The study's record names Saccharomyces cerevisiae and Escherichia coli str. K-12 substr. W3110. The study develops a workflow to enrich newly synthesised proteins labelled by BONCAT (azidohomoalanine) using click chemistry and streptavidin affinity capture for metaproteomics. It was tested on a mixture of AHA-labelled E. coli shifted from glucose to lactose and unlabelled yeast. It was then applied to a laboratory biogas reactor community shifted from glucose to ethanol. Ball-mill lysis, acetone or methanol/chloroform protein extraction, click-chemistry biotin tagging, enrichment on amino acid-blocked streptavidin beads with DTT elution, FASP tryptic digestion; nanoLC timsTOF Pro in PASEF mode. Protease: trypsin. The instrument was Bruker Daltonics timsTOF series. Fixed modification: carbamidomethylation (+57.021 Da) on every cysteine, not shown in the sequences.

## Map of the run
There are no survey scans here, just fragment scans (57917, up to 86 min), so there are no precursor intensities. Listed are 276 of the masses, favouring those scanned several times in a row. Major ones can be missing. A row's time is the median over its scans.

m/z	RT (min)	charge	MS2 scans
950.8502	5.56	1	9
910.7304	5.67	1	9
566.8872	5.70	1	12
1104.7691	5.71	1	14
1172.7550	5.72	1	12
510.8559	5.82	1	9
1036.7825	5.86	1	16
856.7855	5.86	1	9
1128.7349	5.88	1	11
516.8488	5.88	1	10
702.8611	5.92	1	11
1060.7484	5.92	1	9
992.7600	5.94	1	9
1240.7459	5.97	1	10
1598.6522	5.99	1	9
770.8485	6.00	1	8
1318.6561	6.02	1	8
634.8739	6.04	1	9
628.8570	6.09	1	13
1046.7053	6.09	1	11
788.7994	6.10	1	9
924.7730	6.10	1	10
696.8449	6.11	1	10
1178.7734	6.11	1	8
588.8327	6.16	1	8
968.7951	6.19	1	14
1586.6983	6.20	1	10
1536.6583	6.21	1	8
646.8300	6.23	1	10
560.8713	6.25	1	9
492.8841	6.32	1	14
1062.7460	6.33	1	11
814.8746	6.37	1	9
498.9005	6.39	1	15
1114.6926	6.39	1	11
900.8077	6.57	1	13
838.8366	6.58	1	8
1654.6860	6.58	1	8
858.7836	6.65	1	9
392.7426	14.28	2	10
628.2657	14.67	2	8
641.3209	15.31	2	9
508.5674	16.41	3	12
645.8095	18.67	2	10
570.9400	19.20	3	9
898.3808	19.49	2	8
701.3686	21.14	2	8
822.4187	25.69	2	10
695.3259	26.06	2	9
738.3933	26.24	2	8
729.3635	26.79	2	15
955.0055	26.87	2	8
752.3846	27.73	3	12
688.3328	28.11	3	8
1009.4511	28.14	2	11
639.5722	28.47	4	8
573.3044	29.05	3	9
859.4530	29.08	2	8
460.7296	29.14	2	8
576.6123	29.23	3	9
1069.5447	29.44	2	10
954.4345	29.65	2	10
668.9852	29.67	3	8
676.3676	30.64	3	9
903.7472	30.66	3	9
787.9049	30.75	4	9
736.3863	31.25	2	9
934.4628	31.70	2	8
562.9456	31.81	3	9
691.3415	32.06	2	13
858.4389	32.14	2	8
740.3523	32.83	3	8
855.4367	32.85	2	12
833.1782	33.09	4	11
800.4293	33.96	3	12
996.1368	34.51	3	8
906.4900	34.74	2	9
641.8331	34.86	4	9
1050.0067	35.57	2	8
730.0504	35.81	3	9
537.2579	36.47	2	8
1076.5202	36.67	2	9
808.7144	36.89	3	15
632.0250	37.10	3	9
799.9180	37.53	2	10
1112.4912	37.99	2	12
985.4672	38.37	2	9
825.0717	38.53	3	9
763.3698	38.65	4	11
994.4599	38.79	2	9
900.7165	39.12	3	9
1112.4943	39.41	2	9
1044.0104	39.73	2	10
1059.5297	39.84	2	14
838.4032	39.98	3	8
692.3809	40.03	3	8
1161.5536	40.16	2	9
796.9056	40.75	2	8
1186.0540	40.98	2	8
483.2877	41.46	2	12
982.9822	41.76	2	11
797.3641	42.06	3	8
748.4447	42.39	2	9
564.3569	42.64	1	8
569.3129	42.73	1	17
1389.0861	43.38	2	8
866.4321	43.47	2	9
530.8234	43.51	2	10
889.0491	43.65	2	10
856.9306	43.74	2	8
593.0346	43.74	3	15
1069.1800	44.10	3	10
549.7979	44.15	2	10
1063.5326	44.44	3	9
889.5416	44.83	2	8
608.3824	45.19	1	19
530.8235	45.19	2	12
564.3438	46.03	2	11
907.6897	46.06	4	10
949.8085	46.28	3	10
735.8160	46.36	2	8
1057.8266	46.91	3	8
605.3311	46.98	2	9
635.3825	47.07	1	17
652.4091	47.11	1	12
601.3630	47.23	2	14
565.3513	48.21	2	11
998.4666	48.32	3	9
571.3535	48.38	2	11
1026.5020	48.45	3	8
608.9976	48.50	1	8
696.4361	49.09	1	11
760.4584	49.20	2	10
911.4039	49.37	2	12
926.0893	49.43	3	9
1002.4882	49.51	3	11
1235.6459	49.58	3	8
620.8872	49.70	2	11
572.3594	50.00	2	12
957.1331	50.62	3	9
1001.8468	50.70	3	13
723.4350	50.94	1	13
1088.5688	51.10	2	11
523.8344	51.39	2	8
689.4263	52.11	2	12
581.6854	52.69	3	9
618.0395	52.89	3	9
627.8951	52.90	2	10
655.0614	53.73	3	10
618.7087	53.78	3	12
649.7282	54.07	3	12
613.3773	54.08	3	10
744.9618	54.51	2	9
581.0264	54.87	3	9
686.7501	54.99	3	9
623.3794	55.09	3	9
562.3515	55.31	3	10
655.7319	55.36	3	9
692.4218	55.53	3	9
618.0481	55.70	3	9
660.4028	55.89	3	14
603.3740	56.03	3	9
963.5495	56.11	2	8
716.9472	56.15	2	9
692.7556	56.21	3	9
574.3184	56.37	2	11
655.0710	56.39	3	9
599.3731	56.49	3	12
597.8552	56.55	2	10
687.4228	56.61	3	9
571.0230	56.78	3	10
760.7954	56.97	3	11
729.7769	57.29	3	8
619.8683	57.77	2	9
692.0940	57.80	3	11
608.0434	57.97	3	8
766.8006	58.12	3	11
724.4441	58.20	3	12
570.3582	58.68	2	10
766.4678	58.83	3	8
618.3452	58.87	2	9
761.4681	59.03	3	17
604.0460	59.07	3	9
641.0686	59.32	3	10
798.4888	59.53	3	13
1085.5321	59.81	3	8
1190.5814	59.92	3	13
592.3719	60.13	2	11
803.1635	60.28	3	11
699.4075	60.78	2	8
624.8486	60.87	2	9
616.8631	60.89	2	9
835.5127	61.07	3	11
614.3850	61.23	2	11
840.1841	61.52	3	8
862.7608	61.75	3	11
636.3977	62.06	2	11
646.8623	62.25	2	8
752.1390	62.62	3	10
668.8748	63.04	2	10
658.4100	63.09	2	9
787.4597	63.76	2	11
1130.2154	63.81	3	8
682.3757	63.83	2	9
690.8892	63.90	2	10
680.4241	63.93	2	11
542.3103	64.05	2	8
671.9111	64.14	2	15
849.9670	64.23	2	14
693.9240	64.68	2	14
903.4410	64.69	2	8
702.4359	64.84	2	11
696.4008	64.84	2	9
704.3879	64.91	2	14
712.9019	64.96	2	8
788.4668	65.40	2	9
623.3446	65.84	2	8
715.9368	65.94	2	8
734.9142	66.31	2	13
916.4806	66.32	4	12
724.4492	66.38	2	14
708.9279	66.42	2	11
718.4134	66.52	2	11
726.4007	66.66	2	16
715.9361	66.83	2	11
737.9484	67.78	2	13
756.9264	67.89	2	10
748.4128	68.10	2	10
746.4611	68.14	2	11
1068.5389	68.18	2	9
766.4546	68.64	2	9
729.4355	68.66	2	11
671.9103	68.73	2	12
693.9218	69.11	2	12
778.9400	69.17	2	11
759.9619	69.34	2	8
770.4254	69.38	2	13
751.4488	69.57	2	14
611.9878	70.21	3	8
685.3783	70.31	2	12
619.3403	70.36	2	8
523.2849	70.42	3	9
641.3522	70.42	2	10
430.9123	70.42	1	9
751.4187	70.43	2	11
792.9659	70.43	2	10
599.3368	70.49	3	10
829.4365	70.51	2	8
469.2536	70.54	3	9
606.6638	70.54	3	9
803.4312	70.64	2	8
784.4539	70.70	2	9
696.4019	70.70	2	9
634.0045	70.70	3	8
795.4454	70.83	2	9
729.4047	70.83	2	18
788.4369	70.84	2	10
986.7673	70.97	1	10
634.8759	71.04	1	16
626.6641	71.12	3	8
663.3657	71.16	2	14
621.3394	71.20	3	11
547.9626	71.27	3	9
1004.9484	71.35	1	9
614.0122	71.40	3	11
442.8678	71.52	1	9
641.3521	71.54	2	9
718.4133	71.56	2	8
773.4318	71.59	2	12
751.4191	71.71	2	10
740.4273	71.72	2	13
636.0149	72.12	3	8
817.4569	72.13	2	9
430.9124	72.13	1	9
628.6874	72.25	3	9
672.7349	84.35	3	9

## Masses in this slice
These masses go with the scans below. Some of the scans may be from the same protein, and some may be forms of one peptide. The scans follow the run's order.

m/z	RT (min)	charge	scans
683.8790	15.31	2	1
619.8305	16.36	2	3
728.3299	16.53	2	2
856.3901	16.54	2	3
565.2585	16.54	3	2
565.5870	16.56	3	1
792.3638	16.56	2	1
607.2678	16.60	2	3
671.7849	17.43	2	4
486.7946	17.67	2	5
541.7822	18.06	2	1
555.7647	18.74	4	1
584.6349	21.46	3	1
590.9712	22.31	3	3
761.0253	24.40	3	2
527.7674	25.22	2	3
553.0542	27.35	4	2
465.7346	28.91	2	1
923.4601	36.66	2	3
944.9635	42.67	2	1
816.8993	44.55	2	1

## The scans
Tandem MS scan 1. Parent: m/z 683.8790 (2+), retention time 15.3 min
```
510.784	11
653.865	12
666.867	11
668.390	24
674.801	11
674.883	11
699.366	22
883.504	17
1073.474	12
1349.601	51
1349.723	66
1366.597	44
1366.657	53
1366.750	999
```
Leading candidate: KARVEDALHATR (0.90)
What each peak is: 510.784 is b_9^2+, 668.390 is y_6, 674.883 is parent-H2O^2+, 699.366 is b_6, 883.504 is b_8, 1366.750 is parent

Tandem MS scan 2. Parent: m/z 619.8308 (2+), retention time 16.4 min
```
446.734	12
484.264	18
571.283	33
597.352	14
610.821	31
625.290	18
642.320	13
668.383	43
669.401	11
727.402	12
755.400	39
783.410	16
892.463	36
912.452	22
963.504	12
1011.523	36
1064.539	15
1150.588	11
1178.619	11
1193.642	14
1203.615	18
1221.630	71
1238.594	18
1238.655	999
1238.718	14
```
Against scan 1, this peptide measures about 128.10 Da lighter. Shared peaks include that scan's y_6. Shifted by that mass, divided by the ion's charge: scan 1's b_6 to 571.283 (b_5 here), b_8 to 755.400 (b_7 here), b_9^2+ to 446.734 (b_8^2+ here).
Leading candidate: ARVEDALHATR (0.99)
What each peak is: 446.734 is b_8^2+, 484.264 is y_4, 571.283 is b_5, 597.352 is y_5, 610.821 is parent-H2O^2+, 625.290 is b_6-NH3, 642.320 is b_6, 668.383 is y_6, 755.400 is b_7, 783.410 is y_7, 892.463 is b_8, 912.452 is y_8, 963.504 is b_9, 1011.523 is y_9, 1064.539 is b_10, 1150.588 is y_10-NH3, 1238.655 is parent

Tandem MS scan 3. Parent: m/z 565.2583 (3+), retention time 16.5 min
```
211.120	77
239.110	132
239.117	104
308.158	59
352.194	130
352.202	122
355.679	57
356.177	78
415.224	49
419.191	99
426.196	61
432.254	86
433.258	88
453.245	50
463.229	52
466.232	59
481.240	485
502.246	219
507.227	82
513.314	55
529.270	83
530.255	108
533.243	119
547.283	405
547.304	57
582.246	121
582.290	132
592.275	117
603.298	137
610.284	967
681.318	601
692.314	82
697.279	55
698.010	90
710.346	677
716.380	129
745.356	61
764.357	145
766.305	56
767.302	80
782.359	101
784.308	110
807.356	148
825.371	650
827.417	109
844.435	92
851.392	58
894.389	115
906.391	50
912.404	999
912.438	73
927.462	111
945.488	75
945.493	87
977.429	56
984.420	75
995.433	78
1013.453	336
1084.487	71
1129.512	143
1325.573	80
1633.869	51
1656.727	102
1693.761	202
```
Leading candidate: QQIE(-h2o)EATSDYDREK (0.75); alternatively QQIEE(-h2o)ATSDYDREK (0.10); alternatively something else (0.15)
The doubt is over which residue is modified.
What each peak is (first sequence): 239.117 is b_2-H2O, 352.194 is b_3-H2O, 355.679 is y_5^2+, 415.224 is y_3-NH3, 432.254 is y_3, 453.245 is a_4, 463.229 is b_4-H2O, 481.240 is b_4, 507.227 is y_8^2+, 529.270 is y_4-H2O, 530.255 is y_4-NH3, 547.283 is y_4, 582.290 is a_5, 592.275 is b_5-H2O, 610.284 is b_5, 681.318 is b_6, 710.346 is y_5, 764.357 is b_7-H2O, 782.359 is b_7, 807.356 is y_6-H2O, 825.371 is y_6, 851.392 is b_8-H2O, 894.389 is y_7-H2O, 912.404 is y_7, 984.420 is b_9, 995.433 is y_8-H2O, 1013.453 is y_8, 1084.487 is y_9, 1693.761 is parent

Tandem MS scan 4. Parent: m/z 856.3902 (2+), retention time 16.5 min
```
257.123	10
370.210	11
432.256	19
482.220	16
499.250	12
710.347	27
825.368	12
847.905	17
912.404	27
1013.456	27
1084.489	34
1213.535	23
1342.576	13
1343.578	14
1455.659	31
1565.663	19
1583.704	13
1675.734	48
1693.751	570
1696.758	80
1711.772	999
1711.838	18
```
Leading candidate: QQIEEATSDYDREK (0.90)
What each peak is: 257.123 is b_2, 370.210 is b_3, 432.256 is y_3, 482.220 is b_4-NH3, 499.250 is b_4, 710.347 is y_5, 825.368 is y_6, 912.404 is y_7, 1013.456 is y_8, 1084.489 is y_9, 1213.535 is y_10, 1342.576 is y_11, 1343.578 is y_11 13C, 1455.659 is y_12, 1565.663 is b_13, 1583.704 is y_13, 1711.772 is parent

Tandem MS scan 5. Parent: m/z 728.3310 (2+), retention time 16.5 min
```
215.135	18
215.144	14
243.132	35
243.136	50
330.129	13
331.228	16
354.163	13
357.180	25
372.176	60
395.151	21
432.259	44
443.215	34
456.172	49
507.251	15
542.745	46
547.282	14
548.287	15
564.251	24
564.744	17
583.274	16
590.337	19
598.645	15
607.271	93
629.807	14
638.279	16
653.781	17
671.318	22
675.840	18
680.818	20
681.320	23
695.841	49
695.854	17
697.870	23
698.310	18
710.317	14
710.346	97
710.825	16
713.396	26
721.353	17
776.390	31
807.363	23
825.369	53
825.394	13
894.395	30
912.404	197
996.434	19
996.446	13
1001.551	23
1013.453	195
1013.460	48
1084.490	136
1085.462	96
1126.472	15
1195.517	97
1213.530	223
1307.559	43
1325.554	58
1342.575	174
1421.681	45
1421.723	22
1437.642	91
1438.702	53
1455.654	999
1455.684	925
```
Compared with scan 4, the neutral mass is about 256.12 Da lighter. Recurring here: that scan's y_3, y_5, y_6, y_7, y_8, y_9, y_10 and y_11. Moved by the same mass: scan 4's b_4 to 243.132 (b_2 here).
Leading candidate: IEEATSDYDREK (0.99)
What each peak is: 215.135 is a_2, 243.132 is b_2, 330.129 is EEA internal, 354.163 is b_3-H2O, 372.176 is b_3, 432.259 is y_3, 443.215 is b_4, 542.745 is y_9^2+, 547.282 is y_4, 607.271 is y_10^2+, 710.346 is y_5, 807.363 is y_6-H2O, 825.369 is y_6, 894.395 is y_7-H2O, 912.404 is y_7, 996.434 is y_8-NH3, 1013.453 is y_8, 1084.490 is y_9, 1195.517 is y_10-H2O, 1213.530 is y_10, 1325.554 is y_11-NH3, 1342.575 is y_11, 1455.654 is parent

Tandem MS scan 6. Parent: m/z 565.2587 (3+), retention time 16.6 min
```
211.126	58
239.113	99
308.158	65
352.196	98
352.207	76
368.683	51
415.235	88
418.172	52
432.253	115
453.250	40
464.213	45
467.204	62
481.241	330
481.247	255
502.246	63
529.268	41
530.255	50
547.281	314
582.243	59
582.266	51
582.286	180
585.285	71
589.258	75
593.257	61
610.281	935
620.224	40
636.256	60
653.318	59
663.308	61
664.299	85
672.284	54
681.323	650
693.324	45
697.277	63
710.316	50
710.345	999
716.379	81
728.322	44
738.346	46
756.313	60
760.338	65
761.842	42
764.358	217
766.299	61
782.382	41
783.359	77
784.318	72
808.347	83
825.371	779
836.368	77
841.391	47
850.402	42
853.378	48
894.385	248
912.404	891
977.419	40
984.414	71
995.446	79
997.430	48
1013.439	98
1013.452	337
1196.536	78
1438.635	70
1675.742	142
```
Against scan 4, this peptide measures about 18.01 Da lighter. Recurring here: that scan's y_3, y_5, y_6, y_7 and y_8. Moved by the same mass: scan 4's b_4 to 481.241.
Leading candidate: QQIE(-h2o)EATSDYDREK (0.75); alternatively QQIEE(-h2o)ATSDYDREK (0.10); alternatively something else (0.15)
The doubt is over which residue is modified.
What each peak is (first sequence): 239.113 is b_2-H2O, 352.196 is b_3-H2O, 415.235 is y_3-NH3, 432.253 is y_3, 464.213 is b_4-NH3, 481.241 is b_4, 529.268 is y_4-H2O, 530.255 is y_4-NH3, 547.281 is y_4, 582.286 is a_5, 593.257 is b_5-NH3, 610.281 is b_5, 663.308 is b_6-H2O, 664.299 is b_6-NH3, 681.323 is b_6, 693.324 is y_5-NH3, 710.316 is y_12-H2O^2+, 710.345 is y_5, 764.358 is b_7-H2O, 783.359 is y_13^2+, 808.347 is y_6-NH3, 825.371 is y_6, 894.385 is y_7-H2O, 912.404 is y_7, 984.414 is b_9, 995.446 is y_8-H2O, 1013.452 is y_8

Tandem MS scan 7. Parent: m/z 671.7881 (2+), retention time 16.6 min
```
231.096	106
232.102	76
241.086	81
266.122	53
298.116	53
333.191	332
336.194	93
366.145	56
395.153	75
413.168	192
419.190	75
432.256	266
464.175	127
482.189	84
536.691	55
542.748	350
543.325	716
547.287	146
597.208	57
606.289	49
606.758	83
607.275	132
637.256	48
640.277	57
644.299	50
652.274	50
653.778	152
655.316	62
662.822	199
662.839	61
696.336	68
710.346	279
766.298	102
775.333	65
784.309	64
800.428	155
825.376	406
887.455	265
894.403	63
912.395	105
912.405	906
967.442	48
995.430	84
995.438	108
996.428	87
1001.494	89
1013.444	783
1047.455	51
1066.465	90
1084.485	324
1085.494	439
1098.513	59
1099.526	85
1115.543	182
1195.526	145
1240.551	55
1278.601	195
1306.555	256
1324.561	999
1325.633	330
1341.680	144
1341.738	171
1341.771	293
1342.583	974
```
Relative to scan 5, this peptide measures about 113.09 Da lighter. The peaks in common include that scan's y_4, y_5, y_6, y_7, y_8, y_9, y_9^2+ and y_10^2+.
Leading candidate: EEATSDYDREK (0.99)
What each peak is: 231.096 is a_2, 241.086 is b_2-H2O, 413.168 is b_4-H2O, 432.256 is y_3, 542.748 is y_9^2+, 547.287 is y_4, 607.275 is y_10^2+, 710.346 is y_5, 825.376 is y_6, 894.403 is y_7-H2O, 912.405 is y_7, 995.438 is y_8-H2O, 996.428 is y_8-NH3, 1013.444 is y_8, 1066.465 is y_9-H2O, 1084.485 is y_9, 1085.494 is y_9 13C, 1195.526 is y_10-H2O, 1342.583 is parent

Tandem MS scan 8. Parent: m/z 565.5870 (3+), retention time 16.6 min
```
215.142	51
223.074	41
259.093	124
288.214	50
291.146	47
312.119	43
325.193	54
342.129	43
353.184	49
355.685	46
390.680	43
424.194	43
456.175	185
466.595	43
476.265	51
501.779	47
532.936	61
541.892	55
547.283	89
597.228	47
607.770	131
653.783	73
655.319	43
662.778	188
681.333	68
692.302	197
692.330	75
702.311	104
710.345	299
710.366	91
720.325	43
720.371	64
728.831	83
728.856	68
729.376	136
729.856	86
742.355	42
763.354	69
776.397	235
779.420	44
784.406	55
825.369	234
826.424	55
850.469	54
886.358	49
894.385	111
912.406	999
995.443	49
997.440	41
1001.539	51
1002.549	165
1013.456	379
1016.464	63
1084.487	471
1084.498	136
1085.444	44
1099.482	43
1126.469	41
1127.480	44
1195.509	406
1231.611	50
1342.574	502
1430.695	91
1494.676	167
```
Against scan 4, the neutral mass is about 17.03 Da lighter. Recurring here: that scan's y_5, y_6, y_7, y_8, y_9 and y_11. Shifted by that mass: scan 4's b_3 to 353.184.
Leading candidate: (pyro)-QQIEEATSDYDREK (0.99)
What each peak is: 223.074 is b_2-NH3, 259.093 is EE internal, 353.184 is b_3, 547.283 is y_4, 662.778 is y_11-H2O^2+, 692.330 is y_5-H2O, 710.345 is y_5, 825.369 is y_6, 894.385 is y_7-H2O, 912.406 is y_7, 995.443 is y_8-H2O, 1013.456 is y_8, 1084.487 is y_9, 1195.509 is y_10-H2O, 1342.574 is y_11

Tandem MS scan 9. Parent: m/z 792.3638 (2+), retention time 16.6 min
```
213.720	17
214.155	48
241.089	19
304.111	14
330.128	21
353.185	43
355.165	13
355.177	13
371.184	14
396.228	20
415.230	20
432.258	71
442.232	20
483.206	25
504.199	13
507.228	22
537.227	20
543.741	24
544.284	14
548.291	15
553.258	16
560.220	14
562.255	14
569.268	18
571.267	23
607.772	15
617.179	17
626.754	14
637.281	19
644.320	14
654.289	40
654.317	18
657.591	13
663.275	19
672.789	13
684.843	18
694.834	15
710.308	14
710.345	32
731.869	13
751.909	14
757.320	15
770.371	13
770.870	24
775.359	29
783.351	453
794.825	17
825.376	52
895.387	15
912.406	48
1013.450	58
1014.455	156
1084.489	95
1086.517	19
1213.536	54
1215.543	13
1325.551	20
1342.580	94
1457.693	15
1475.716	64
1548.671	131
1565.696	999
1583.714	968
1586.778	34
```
Against scan 4, the neutral mass is about 128.05 Da lighter. Shared peaks include that scan's y_3, y_5, y_6, y_7, y_8, y_9, y_10 and y_11.
Leading candidate: QIEEATSDYDREK (0.99)
What each peak is: 214.155 is a_2, 330.128 is EEA internal, 353.185 is b_3-H2O, 415.230 is y_3-NH3, 432.258 is y_3, 483.206 is b_4-NH3, 507.228 is y_8^2+, 553.258 is b_5-H2O, 571.267 is b_5, 654.317 is b_6-H2O, 663.275 is y_11-NH3^2+, 710.308 is b_12-H2O^2+, 710.345 is y_5, 783.351 is parent-H2O^2+, 825.376 is y_6, 895.387 is y_7-NH3, 912.406 is y_7, 1013.450 is y_8, 1084.489 is y_9, 1213.536 is y_10, 1325.551 is y_11-NH3, 1342.580 is y_11, 1583.714 is parent

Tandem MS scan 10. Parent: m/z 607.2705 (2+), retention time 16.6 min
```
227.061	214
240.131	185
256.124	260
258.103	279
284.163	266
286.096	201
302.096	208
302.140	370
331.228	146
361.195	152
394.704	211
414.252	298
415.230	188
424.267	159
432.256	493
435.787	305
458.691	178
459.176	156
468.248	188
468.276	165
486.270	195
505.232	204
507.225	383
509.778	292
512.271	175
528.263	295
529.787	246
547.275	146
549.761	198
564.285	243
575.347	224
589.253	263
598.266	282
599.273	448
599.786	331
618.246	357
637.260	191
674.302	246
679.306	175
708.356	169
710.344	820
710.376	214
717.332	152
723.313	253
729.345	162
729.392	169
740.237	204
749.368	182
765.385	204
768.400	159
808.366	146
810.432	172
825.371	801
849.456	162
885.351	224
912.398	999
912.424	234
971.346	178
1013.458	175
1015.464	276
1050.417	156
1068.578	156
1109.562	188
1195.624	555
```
Relative to scan 7, this peptide measures about 129.04 Da lighter. Recurring here: scan 7's y_3, y_4, y_5, y_6, y_7 and y_8.
Leading candidate: EATSDYDREK (0.99)
What each peak is: 302.140 is b_3, 414.252 is y_3-H2O, 415.230 is y_3-NH3, 432.256 is y_3, 507.225 is y_8^2+, 547.275 is y_4, 598.266 is parent-H2O^2+, 710.344 is y_5, 825.371 is y_6, 912.398 is y_7, 1013.458 is y_8, 1050.417 is b_9-NH3

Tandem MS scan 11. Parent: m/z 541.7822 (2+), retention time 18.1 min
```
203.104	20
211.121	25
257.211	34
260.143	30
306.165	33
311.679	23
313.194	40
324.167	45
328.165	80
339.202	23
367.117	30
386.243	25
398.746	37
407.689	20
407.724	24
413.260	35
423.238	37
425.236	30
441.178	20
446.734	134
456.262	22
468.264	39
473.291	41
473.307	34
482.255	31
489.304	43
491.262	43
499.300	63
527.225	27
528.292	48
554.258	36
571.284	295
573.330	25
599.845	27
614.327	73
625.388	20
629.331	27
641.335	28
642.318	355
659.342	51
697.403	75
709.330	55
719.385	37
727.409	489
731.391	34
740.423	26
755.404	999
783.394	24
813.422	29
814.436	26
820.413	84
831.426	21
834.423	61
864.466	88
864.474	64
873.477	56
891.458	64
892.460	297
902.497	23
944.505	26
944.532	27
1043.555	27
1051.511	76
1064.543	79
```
Against scan 2, the neutral mass is about 156.10 Da lighter. Recurring here: scan 2's b_5, b_6, b_7, b_8 and b_8^2+. Shifted by that mass: that scan's y_4 to 328.165 (y_3 here).
Leading candidate: ARVEDALHAT (0.99)
What each peak is: 211.121 is b_2-NH3, 328.165 is y_3, 423.238 is y_4-H2O, 446.734 is b_8^2+, 456.262 is b_4, 482.255 is b_9^2+, 554.258 is b_5-NH3, 571.284 is b_5, 614.327 is a_6, 642.318 is b_6, 727.409 is a_7, 755.404 is b_7, 864.466 is a_8, 892.460 is b_8

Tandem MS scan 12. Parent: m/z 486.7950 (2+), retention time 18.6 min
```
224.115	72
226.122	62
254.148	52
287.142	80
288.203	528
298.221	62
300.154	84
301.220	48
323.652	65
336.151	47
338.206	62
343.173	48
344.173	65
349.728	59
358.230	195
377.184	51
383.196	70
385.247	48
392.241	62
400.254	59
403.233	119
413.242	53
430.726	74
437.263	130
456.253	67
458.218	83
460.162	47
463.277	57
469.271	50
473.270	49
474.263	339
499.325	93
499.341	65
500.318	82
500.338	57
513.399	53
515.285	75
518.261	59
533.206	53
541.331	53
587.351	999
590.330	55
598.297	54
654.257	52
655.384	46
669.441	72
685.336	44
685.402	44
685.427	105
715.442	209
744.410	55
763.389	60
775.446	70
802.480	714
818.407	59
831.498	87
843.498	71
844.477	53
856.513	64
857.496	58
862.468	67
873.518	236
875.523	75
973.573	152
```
Leading candidate: VASKLADLR (0.99)
What each peak is: 288.203 is y_2, 300.154 is LAD internal, 358.230 is y_6^2+, 400.254 is ASKL internal, 403.233 is y_3, 413.242 is LADL internal, 437.263 is y_8^2+, 456.253 is y_4-H2O, 474.263 is y_4, 499.325 is b_5, 587.351 is y_5, 715.442 is y_6, 802.480 is y_7, 873.518 is y_8

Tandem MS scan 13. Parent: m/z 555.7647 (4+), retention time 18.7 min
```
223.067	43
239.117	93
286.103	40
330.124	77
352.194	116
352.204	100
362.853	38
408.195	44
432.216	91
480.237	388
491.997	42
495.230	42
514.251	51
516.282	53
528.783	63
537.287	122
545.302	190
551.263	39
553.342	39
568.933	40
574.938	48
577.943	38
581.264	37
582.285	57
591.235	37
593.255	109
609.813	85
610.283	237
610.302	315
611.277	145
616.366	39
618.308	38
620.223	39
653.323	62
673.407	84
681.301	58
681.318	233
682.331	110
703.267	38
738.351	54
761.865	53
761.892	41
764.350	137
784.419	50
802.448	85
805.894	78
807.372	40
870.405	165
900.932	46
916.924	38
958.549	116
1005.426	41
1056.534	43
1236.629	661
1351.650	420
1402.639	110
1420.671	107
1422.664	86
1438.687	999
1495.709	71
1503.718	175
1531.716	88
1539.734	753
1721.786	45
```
Leading candidate: QQIE(-h2o)EATSDYDREKLQER (0.80); alternatively QQIEE(-h2o)ATSDYDREKLQER (0.05); alternatively something else (0.15)
The doubt is over which residue is modified.
What each peak is (first sequence): 239.117 is b_2-H2O, 352.194 is b_3-H2O, 432.216 is y_3, 480.237 is y_11^3+, 528.783 is y_8-NH3^2+, 537.287 is y_8^2+, 545.302 is y_4, 551.263 is parent-H2O^4+, 582.285 is a_5, 593.255 is b_5-NH3, 609.813 is y_9-H2O^2+, 610.283 is b_5, 610.302 is y_9-NH3^2+, 653.323 is a_6, 673.407 is y_5, 681.318 is b_6, 761.865 is y_12-NH3^2+, 764.350 is b_7-H2O, 784.419 is y_6-H2O, 802.448 is y_6, 805.894 is y_13^2+, 870.405 is y_14^2+, 916.924 is y_15-H2O^2+, 958.549 is y_7, 1056.534 is y_8-NH3, 1236.629 is y_9, 1351.650 is y_10, 1420.671 is y_11-H2O, 1438.687 is y_11, 1539.734 is y_12, 1721.786 is y_14-H2O

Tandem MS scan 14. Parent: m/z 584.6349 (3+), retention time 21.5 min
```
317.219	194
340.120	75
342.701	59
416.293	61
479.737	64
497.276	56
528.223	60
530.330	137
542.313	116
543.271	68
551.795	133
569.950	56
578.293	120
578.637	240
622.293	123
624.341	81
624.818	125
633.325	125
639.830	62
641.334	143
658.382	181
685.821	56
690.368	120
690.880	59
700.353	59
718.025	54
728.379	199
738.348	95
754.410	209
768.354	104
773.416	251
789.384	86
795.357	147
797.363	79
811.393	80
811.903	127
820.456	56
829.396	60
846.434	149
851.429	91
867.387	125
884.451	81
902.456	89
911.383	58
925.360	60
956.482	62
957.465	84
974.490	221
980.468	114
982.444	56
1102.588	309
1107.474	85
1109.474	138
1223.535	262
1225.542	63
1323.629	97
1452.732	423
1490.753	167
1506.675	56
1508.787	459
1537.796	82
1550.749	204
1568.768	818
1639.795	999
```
Leading candidate: LADLRGQNE(-h2o)DQNVGIK (0.60); alternatively LAD(-h2o)LRGQNEDQNVGIK (0.20); alternatively something else (0.20)
The doubt is over which residue is modified.
What each peak is (first sequence): 317.219 is y_3, 416.293 is y_4, 530.330 is y_5, 578.637 is parent-H2O^3+, 658.382 is y_6, 738.348 is b_14-NH3^2+, 754.410 is b_7, 773.416 is y_7, 811.393 is y_15-NH3^2+, 851.429 is b_8-NH3, 884.451 is y_8, 980.468 is y_9-H2O, 1452.732 is y_13, 1550.749 is y_14-NH3

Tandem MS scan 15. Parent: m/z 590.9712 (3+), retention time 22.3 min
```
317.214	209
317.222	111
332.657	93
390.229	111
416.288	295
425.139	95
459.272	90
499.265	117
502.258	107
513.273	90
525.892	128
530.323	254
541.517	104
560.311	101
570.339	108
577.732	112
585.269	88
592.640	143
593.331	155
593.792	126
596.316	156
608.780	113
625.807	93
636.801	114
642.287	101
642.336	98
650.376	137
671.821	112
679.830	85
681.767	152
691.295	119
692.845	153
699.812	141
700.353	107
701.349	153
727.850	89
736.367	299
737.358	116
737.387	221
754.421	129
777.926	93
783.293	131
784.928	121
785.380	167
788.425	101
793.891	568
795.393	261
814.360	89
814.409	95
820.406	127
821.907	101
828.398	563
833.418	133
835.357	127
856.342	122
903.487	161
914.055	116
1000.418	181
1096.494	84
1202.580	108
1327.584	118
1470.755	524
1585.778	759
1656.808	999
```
Leading candidate: LADLRGQN(deam)EDQNVGIK (0.40); alternatively LADLRGQNEDQN(deam)VGIK (0.30); alternatively LADLRGQNEDQ(deam)NVGIK (0.25)
The doubt is over which residue is modified.
What each peak is (first sequence): 317.222 is y_3, 416.288 is y_4, 530.323 is y_5, 679.830 is y_12^2+, 727.850 is b_13^2+, 736.367 is y_13^2+, 737.387 is b_7-NH3, 754.421 is b_7, 785.380 is y_14-NH3^2+, 793.891 is y_14^2+, 820.406 is y_15-H2O^2+, 1096.494 is b_10-NH3, 1202.580 is y_11

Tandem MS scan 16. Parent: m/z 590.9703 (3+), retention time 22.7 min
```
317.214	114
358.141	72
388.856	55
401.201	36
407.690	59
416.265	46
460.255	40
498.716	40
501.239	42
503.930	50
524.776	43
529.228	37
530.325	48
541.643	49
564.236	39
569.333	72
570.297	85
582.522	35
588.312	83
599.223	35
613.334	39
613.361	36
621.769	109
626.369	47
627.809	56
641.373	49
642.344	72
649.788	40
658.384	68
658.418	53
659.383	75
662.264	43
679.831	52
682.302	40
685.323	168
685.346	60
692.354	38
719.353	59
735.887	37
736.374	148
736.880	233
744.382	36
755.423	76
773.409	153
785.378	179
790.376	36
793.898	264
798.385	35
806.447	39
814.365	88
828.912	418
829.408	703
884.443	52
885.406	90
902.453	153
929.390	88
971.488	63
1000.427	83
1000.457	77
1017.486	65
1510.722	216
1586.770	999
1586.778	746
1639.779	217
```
Leading candidate: LADLRGQN(deam)EDQNVGIK (0.98)
What each peak is: 317.214 is y_3, 530.325 is y_5, 569.333 is b_5, 626.369 is b_6, 641.373 is y_6-NH3, 658.384 is y_6, 679.831 is y_12^2+, 736.374 is y_13^2+, 736.880 is y_13^2+ 13C, 773.409 is y_7, 785.378 is y_14-NH3^2+, 793.898 is y_14^2+, 829.408 is y_15^2+, 884.443 is y_8-H2O, 902.453 is y_8, 1000.457 is y_9-NH3, 1017.486 is y_9, 1586.778 is y_14, 1639.779 is y_15-H2O

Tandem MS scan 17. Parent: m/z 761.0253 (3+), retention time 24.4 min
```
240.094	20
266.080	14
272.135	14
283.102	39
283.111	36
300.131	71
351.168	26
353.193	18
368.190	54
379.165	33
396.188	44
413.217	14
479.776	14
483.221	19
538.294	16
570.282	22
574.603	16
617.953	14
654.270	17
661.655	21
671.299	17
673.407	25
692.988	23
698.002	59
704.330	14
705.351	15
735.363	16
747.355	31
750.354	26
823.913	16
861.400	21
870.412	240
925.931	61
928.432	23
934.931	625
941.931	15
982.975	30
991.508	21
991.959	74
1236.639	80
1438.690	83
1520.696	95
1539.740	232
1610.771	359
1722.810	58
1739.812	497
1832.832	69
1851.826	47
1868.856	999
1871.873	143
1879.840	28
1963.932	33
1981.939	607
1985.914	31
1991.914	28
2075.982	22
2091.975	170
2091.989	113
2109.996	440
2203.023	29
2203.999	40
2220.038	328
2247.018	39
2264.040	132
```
Leading candidate: (carb)-QQIEEATSDYDREKLQER (0.70); alternatively something else (0.30)
What each peak is: 272.135 is a_2, 283.102 is b_2-NH3, 300.131 is b_2, 396.188 is b_3-NH3, 413.217 is b_3, 479.776 is y_7^2+, 654.270 is b_5-NH3, 671.299 is b_5, 673.407 is y_5, 861.400 is y_14-H2O^2+, 870.412 is y_14^2+, 925.931 is y_15-H2O^2+, 934.931 is y_15^2+, 982.975 is y_16-NH3^2+, 1236.639 is y_9, 1438.690 is y_11, 1539.740 is y_12, 1610.771 is y_13, 1722.810 is y_14-NH3, 1739.812 is y_14, 1832.832 is b_15-NH3, 1851.826 is y_15-NH3, 1868.856 is y_15, 1963.932 is y_16-H2O, 1981.939 is y_16, 2091.989 is y_17-H2O, 2109.996 is y_17

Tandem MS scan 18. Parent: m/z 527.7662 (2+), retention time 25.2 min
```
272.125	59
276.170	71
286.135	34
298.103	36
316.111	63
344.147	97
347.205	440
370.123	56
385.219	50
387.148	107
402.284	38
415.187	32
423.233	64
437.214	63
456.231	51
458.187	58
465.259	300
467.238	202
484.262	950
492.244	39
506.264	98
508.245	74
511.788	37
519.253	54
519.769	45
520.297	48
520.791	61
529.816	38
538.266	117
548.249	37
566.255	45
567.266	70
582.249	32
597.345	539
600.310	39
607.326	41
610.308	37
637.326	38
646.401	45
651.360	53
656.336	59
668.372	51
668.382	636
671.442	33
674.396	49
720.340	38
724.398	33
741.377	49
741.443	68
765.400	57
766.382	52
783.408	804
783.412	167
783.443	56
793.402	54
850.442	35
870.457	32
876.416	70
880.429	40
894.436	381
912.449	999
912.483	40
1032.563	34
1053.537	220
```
Against scan 2, the neutral mass is about 184.13 Da lighter. Recurring here: scan 2's y_4, y_5, y_6, y_7 and y_8. Moved by the same mass: that scan's b_5 to 387.148 (b_3 here), b_6 to 458.187 (b_4 here), b_10 to 880.429 (b_8 here).
Leading candidate: (carb)-VEDALHATR (0.85); alternatively something else (0.15)
What each peak is: 272.125 is b_2, 276.170 is y_2, 298.103 is EDA-H2O internal, 316.111 is EDA internal, 347.205 is y_3, 387.148 is b_3, 423.233 is LHAT internal, 437.214 is DALH internal, 458.187 is b_4, 467.238 is y_4-NH3, 484.262 is y_4, 519.253 is parent-NH3^2+, 597.345 is y_5, 651.360 is y_6-NH3, 668.382 is y_6, 765.400 is y_7-H2O, 766.382 is y_7-NH3, 783.412 is y_7, 880.429 is b_8, 894.436 is y_8-H2O, 912.449 is y_8

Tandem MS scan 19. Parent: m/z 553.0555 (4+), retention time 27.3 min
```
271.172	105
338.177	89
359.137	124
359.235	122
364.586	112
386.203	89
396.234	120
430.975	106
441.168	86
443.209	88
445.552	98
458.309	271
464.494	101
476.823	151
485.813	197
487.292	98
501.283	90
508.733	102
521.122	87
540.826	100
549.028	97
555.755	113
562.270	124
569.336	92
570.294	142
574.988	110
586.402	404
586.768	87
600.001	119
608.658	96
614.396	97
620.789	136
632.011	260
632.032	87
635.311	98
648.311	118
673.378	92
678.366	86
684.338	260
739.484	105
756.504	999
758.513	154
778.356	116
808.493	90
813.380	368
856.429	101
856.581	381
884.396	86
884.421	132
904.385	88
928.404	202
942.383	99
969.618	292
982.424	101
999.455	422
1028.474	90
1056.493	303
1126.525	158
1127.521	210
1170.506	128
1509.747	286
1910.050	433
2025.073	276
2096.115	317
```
Leading candidate: LADLRGQNEDQNVGIKVALR (0.90)
What each peak is: 271.172 is y_2-NH3, 359.235 is y_3, 458.309 is y_4, 540.826 is y_10-NH3^2+, 569.336 is b_5, 586.402 is y_5, 620.789 is b_11^2+, 739.484 is y_7-NH3, 756.504 is y_7, 969.618 is y_9, 1910.050 is y_17, 2025.073 is y_18, 2096.115 is y_19

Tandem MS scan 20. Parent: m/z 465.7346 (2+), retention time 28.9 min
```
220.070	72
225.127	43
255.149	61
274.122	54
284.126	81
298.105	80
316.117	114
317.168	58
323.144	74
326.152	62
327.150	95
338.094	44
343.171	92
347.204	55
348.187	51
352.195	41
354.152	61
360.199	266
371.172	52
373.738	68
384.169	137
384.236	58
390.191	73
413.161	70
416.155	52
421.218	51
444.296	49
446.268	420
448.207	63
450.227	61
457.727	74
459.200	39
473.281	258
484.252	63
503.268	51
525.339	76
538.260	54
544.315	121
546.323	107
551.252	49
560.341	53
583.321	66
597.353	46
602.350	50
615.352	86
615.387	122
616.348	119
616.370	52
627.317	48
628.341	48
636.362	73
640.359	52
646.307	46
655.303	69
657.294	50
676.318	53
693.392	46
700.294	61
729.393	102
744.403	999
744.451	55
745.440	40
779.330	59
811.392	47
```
Leading candidate: GEEAAIQGR (0.99)
What each peak is: 298.105 is b_3-H2O, 316.117 is b_3, 343.171 is y_3-NH3, 360.199 is y_3, 473.281 is y_4, 544.315 is y_5, 615.352 is y_6, 744.403 is y_7

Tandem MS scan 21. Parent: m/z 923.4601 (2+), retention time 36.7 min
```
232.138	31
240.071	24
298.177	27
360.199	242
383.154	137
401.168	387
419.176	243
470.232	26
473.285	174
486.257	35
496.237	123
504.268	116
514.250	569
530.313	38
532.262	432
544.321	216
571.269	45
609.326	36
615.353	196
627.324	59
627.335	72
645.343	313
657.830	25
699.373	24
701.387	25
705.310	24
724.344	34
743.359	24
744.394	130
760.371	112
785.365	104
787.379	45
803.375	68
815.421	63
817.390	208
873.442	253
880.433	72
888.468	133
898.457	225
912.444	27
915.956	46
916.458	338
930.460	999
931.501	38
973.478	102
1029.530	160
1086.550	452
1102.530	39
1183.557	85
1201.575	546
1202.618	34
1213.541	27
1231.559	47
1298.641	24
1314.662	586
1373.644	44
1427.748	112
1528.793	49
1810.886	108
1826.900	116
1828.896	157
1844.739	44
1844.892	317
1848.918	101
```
Compared with scan 20, this peptide measures about 915.45 Da heavier. The peaks in common include that scan's y_3, y_4, y_5, y_6 and y_7. Moved by the same mass: that scan's b_3 to 1231.559 (b_12 here).
Leading candidate: DTTTIIDGVGEEAAIQGR (0.99)
What each peak is: 232.138 is y_2, 360.199 is y_3, 401.168 is b_4-H2O, 419.176 is b_4, 473.285 is y_4, 504.268 is a_5, 514.250 is b_5-H2O, 532.262 is b_5, 544.321 is y_5, 615.353 is y_6, 627.335 is b_6-H2O, 645.343 is b_6, 657.830 is y_13^2+, 744.394 is y_7, 760.371 is b_7, 815.421 is y_16^2+, 817.390 is b_8, 873.442 is y_8, 888.468 is a_9, 898.457 is b_9-H2O, 912.444 is y_9-H2O, 916.458 is b_9, 930.460 is y_9, 973.478 is b_10, 1029.530 is y_10, 1086.550 is y_11, 1102.530 is b_11, 1183.557 is y_12-H2O, 1201.575 is y_12, 1213.541 is b_12-H2O, 1231.559 is b_12, 1314.662 is y_13, 1373.644 is b_14, 1427.748 is y_14, 1528.793 is y_15

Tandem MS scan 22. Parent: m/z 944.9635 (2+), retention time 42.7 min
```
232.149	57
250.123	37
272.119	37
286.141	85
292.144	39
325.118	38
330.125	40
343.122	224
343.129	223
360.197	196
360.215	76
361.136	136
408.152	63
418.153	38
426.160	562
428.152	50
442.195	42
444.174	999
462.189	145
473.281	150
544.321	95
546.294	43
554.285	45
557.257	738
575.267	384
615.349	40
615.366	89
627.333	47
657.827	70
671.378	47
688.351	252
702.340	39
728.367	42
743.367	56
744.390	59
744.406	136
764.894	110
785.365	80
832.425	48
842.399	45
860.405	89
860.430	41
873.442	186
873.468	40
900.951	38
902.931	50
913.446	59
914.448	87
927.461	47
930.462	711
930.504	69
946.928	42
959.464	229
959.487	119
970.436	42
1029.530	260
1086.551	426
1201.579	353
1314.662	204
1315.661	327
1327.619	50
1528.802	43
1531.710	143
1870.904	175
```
Against scan 21, this peptide measures about 43.01 Da heavier. The peaks in common include that scan's y_8, y_9, y_10, y_11, y_12, y_13, y_13^2+ and y_15. Shifted by that mass: scan 21's b_4 to 462.189, b_5 to 575.267, b_6 to 688.351, b_8 to 860.405, b_9 to 959.464.
Leading candidate: (carb)-DTTTIIDGVGEEAAIQGR (0.85); alternatively something else (0.15)
What each peak is: 286.141 is IDG internal, 343.122 is b_3-H2O, 360.197 is y_3, 361.136 is b_3, 444.174 is b_4-H2O, 462.189 is b_4, 473.281 is y_4, 544.321 is y_5, 557.257 is b_5-H2O, 575.267 is b_5, 615.349 is y_6, 657.827 is y_13^2+, 688.351 is b_6, 744.406 is y_7, 764.894 is y_15^2+, 785.365 is b_7-H2O, 842.399 is b_8-H2O, 860.405 is b_8, 873.442 is y_8, 913.446 is y_9-NH3, 930.462 is y_9, 959.464 is b_9, 1029.530 is y_10, 1086.551 is y_11, 1201.579 is y_12, 1314.662 is y_13, 1315.661 is y_13 13C, 1327.619 is b_13-H2O, 1528.802 is y_15

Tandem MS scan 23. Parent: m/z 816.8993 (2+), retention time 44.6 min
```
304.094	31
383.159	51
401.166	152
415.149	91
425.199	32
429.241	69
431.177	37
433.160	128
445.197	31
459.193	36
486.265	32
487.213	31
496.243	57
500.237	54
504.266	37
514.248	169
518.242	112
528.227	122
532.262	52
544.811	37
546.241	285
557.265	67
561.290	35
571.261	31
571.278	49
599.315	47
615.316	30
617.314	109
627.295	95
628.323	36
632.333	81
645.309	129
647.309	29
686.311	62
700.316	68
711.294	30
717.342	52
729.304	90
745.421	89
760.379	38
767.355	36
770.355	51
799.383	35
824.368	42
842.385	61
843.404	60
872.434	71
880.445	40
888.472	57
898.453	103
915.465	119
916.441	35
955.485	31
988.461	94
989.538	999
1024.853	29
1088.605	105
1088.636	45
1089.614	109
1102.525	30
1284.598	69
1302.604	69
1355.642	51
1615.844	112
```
Compared with scan 21, the neutral mass is about 213.12 Da lighter. Shared peaks include scan 21's b_5, b_7 and b_11. Moved by the same mass: scan 21's y_9 to 717.342 (y_7 here), y_12 to 988.461 (y_10 here).
Leading candidate: DTTTIIDGVGEEAAIQ (0.90)
What each peak is: 401.166 is b_4-H2O, 504.266 is a_5, 514.248 is b_5-H2O, 532.262 is b_5, 700.316 is y_7-NH3, 717.342 is y_7, 760.379 is b_7, 799.383 is b_8-H2O, 898.453 is b_9-H2O, 955.485 is b_10-H2O, 988.461 is y_10, 1102.525 is b_11, 1284.598 is b_13-H2O, 1302.604 is b_13, 1355.642 is b_14-H2O

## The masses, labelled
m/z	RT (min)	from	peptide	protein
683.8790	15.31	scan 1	KARVEDALHATR	groEL
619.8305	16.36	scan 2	ARVEDALHATR	groEL
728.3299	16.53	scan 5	IEEATSDYDREK	groEL
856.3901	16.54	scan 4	QQIEEATSDYDREK	groEL
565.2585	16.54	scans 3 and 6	QQIE(-h2o)EATSDYDREK (site uncertain)	groEL
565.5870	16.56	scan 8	(pyro)-QQIEEATSDYDREK	groEL
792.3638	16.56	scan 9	QIEEATSDYDREK	groEL
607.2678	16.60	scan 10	EATSDYDREK	groEL
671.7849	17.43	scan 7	EEATSDYDREK	groEL
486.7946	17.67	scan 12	VASKLADLR	groEL
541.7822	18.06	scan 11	ARVEDALHAT	groEL
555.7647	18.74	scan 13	QQIE(-h2o)EATSDYDREKLQER (site uncertain)	groEL
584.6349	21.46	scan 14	LADLRGQNE(-h2o)DQNVGIK (uncertain)	groEL, if the peptide is right
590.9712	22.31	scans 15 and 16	LADLRGQN(deam)EDQNVGIK	groEL
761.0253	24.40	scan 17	(carb)-QQIEEATSDYDREKLQER (uncertain)	groEL, if the peptide is right
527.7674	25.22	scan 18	(carb)-VEDALHATR	groEL
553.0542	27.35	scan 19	LADLRGQNEDQNVGIKVALR	groEL
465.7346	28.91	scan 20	GEEAAIQGR	groEL
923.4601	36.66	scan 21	DTTTIIDGVGEEAAIQGR	groEL
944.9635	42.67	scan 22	(carb)-DTTTIIDGVGEEAAIQGR	groEL
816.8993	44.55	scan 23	DTTTIIDGVGEEAAIQ	groEL

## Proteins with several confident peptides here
- Scans 1, 2, 3, 4, 5, 6, 7, 8, 9, 10, 11, 12, 13, 15, 16, 18, 19, 20, 21, 22 and 23: 16 peptides of Chaperonin GroEL (groEL, P0A6F7). These scans cover residues 328-345, 351-368, 393-404 and 422-445 of its 548 residues. Scans 14 and 17 may belong here too.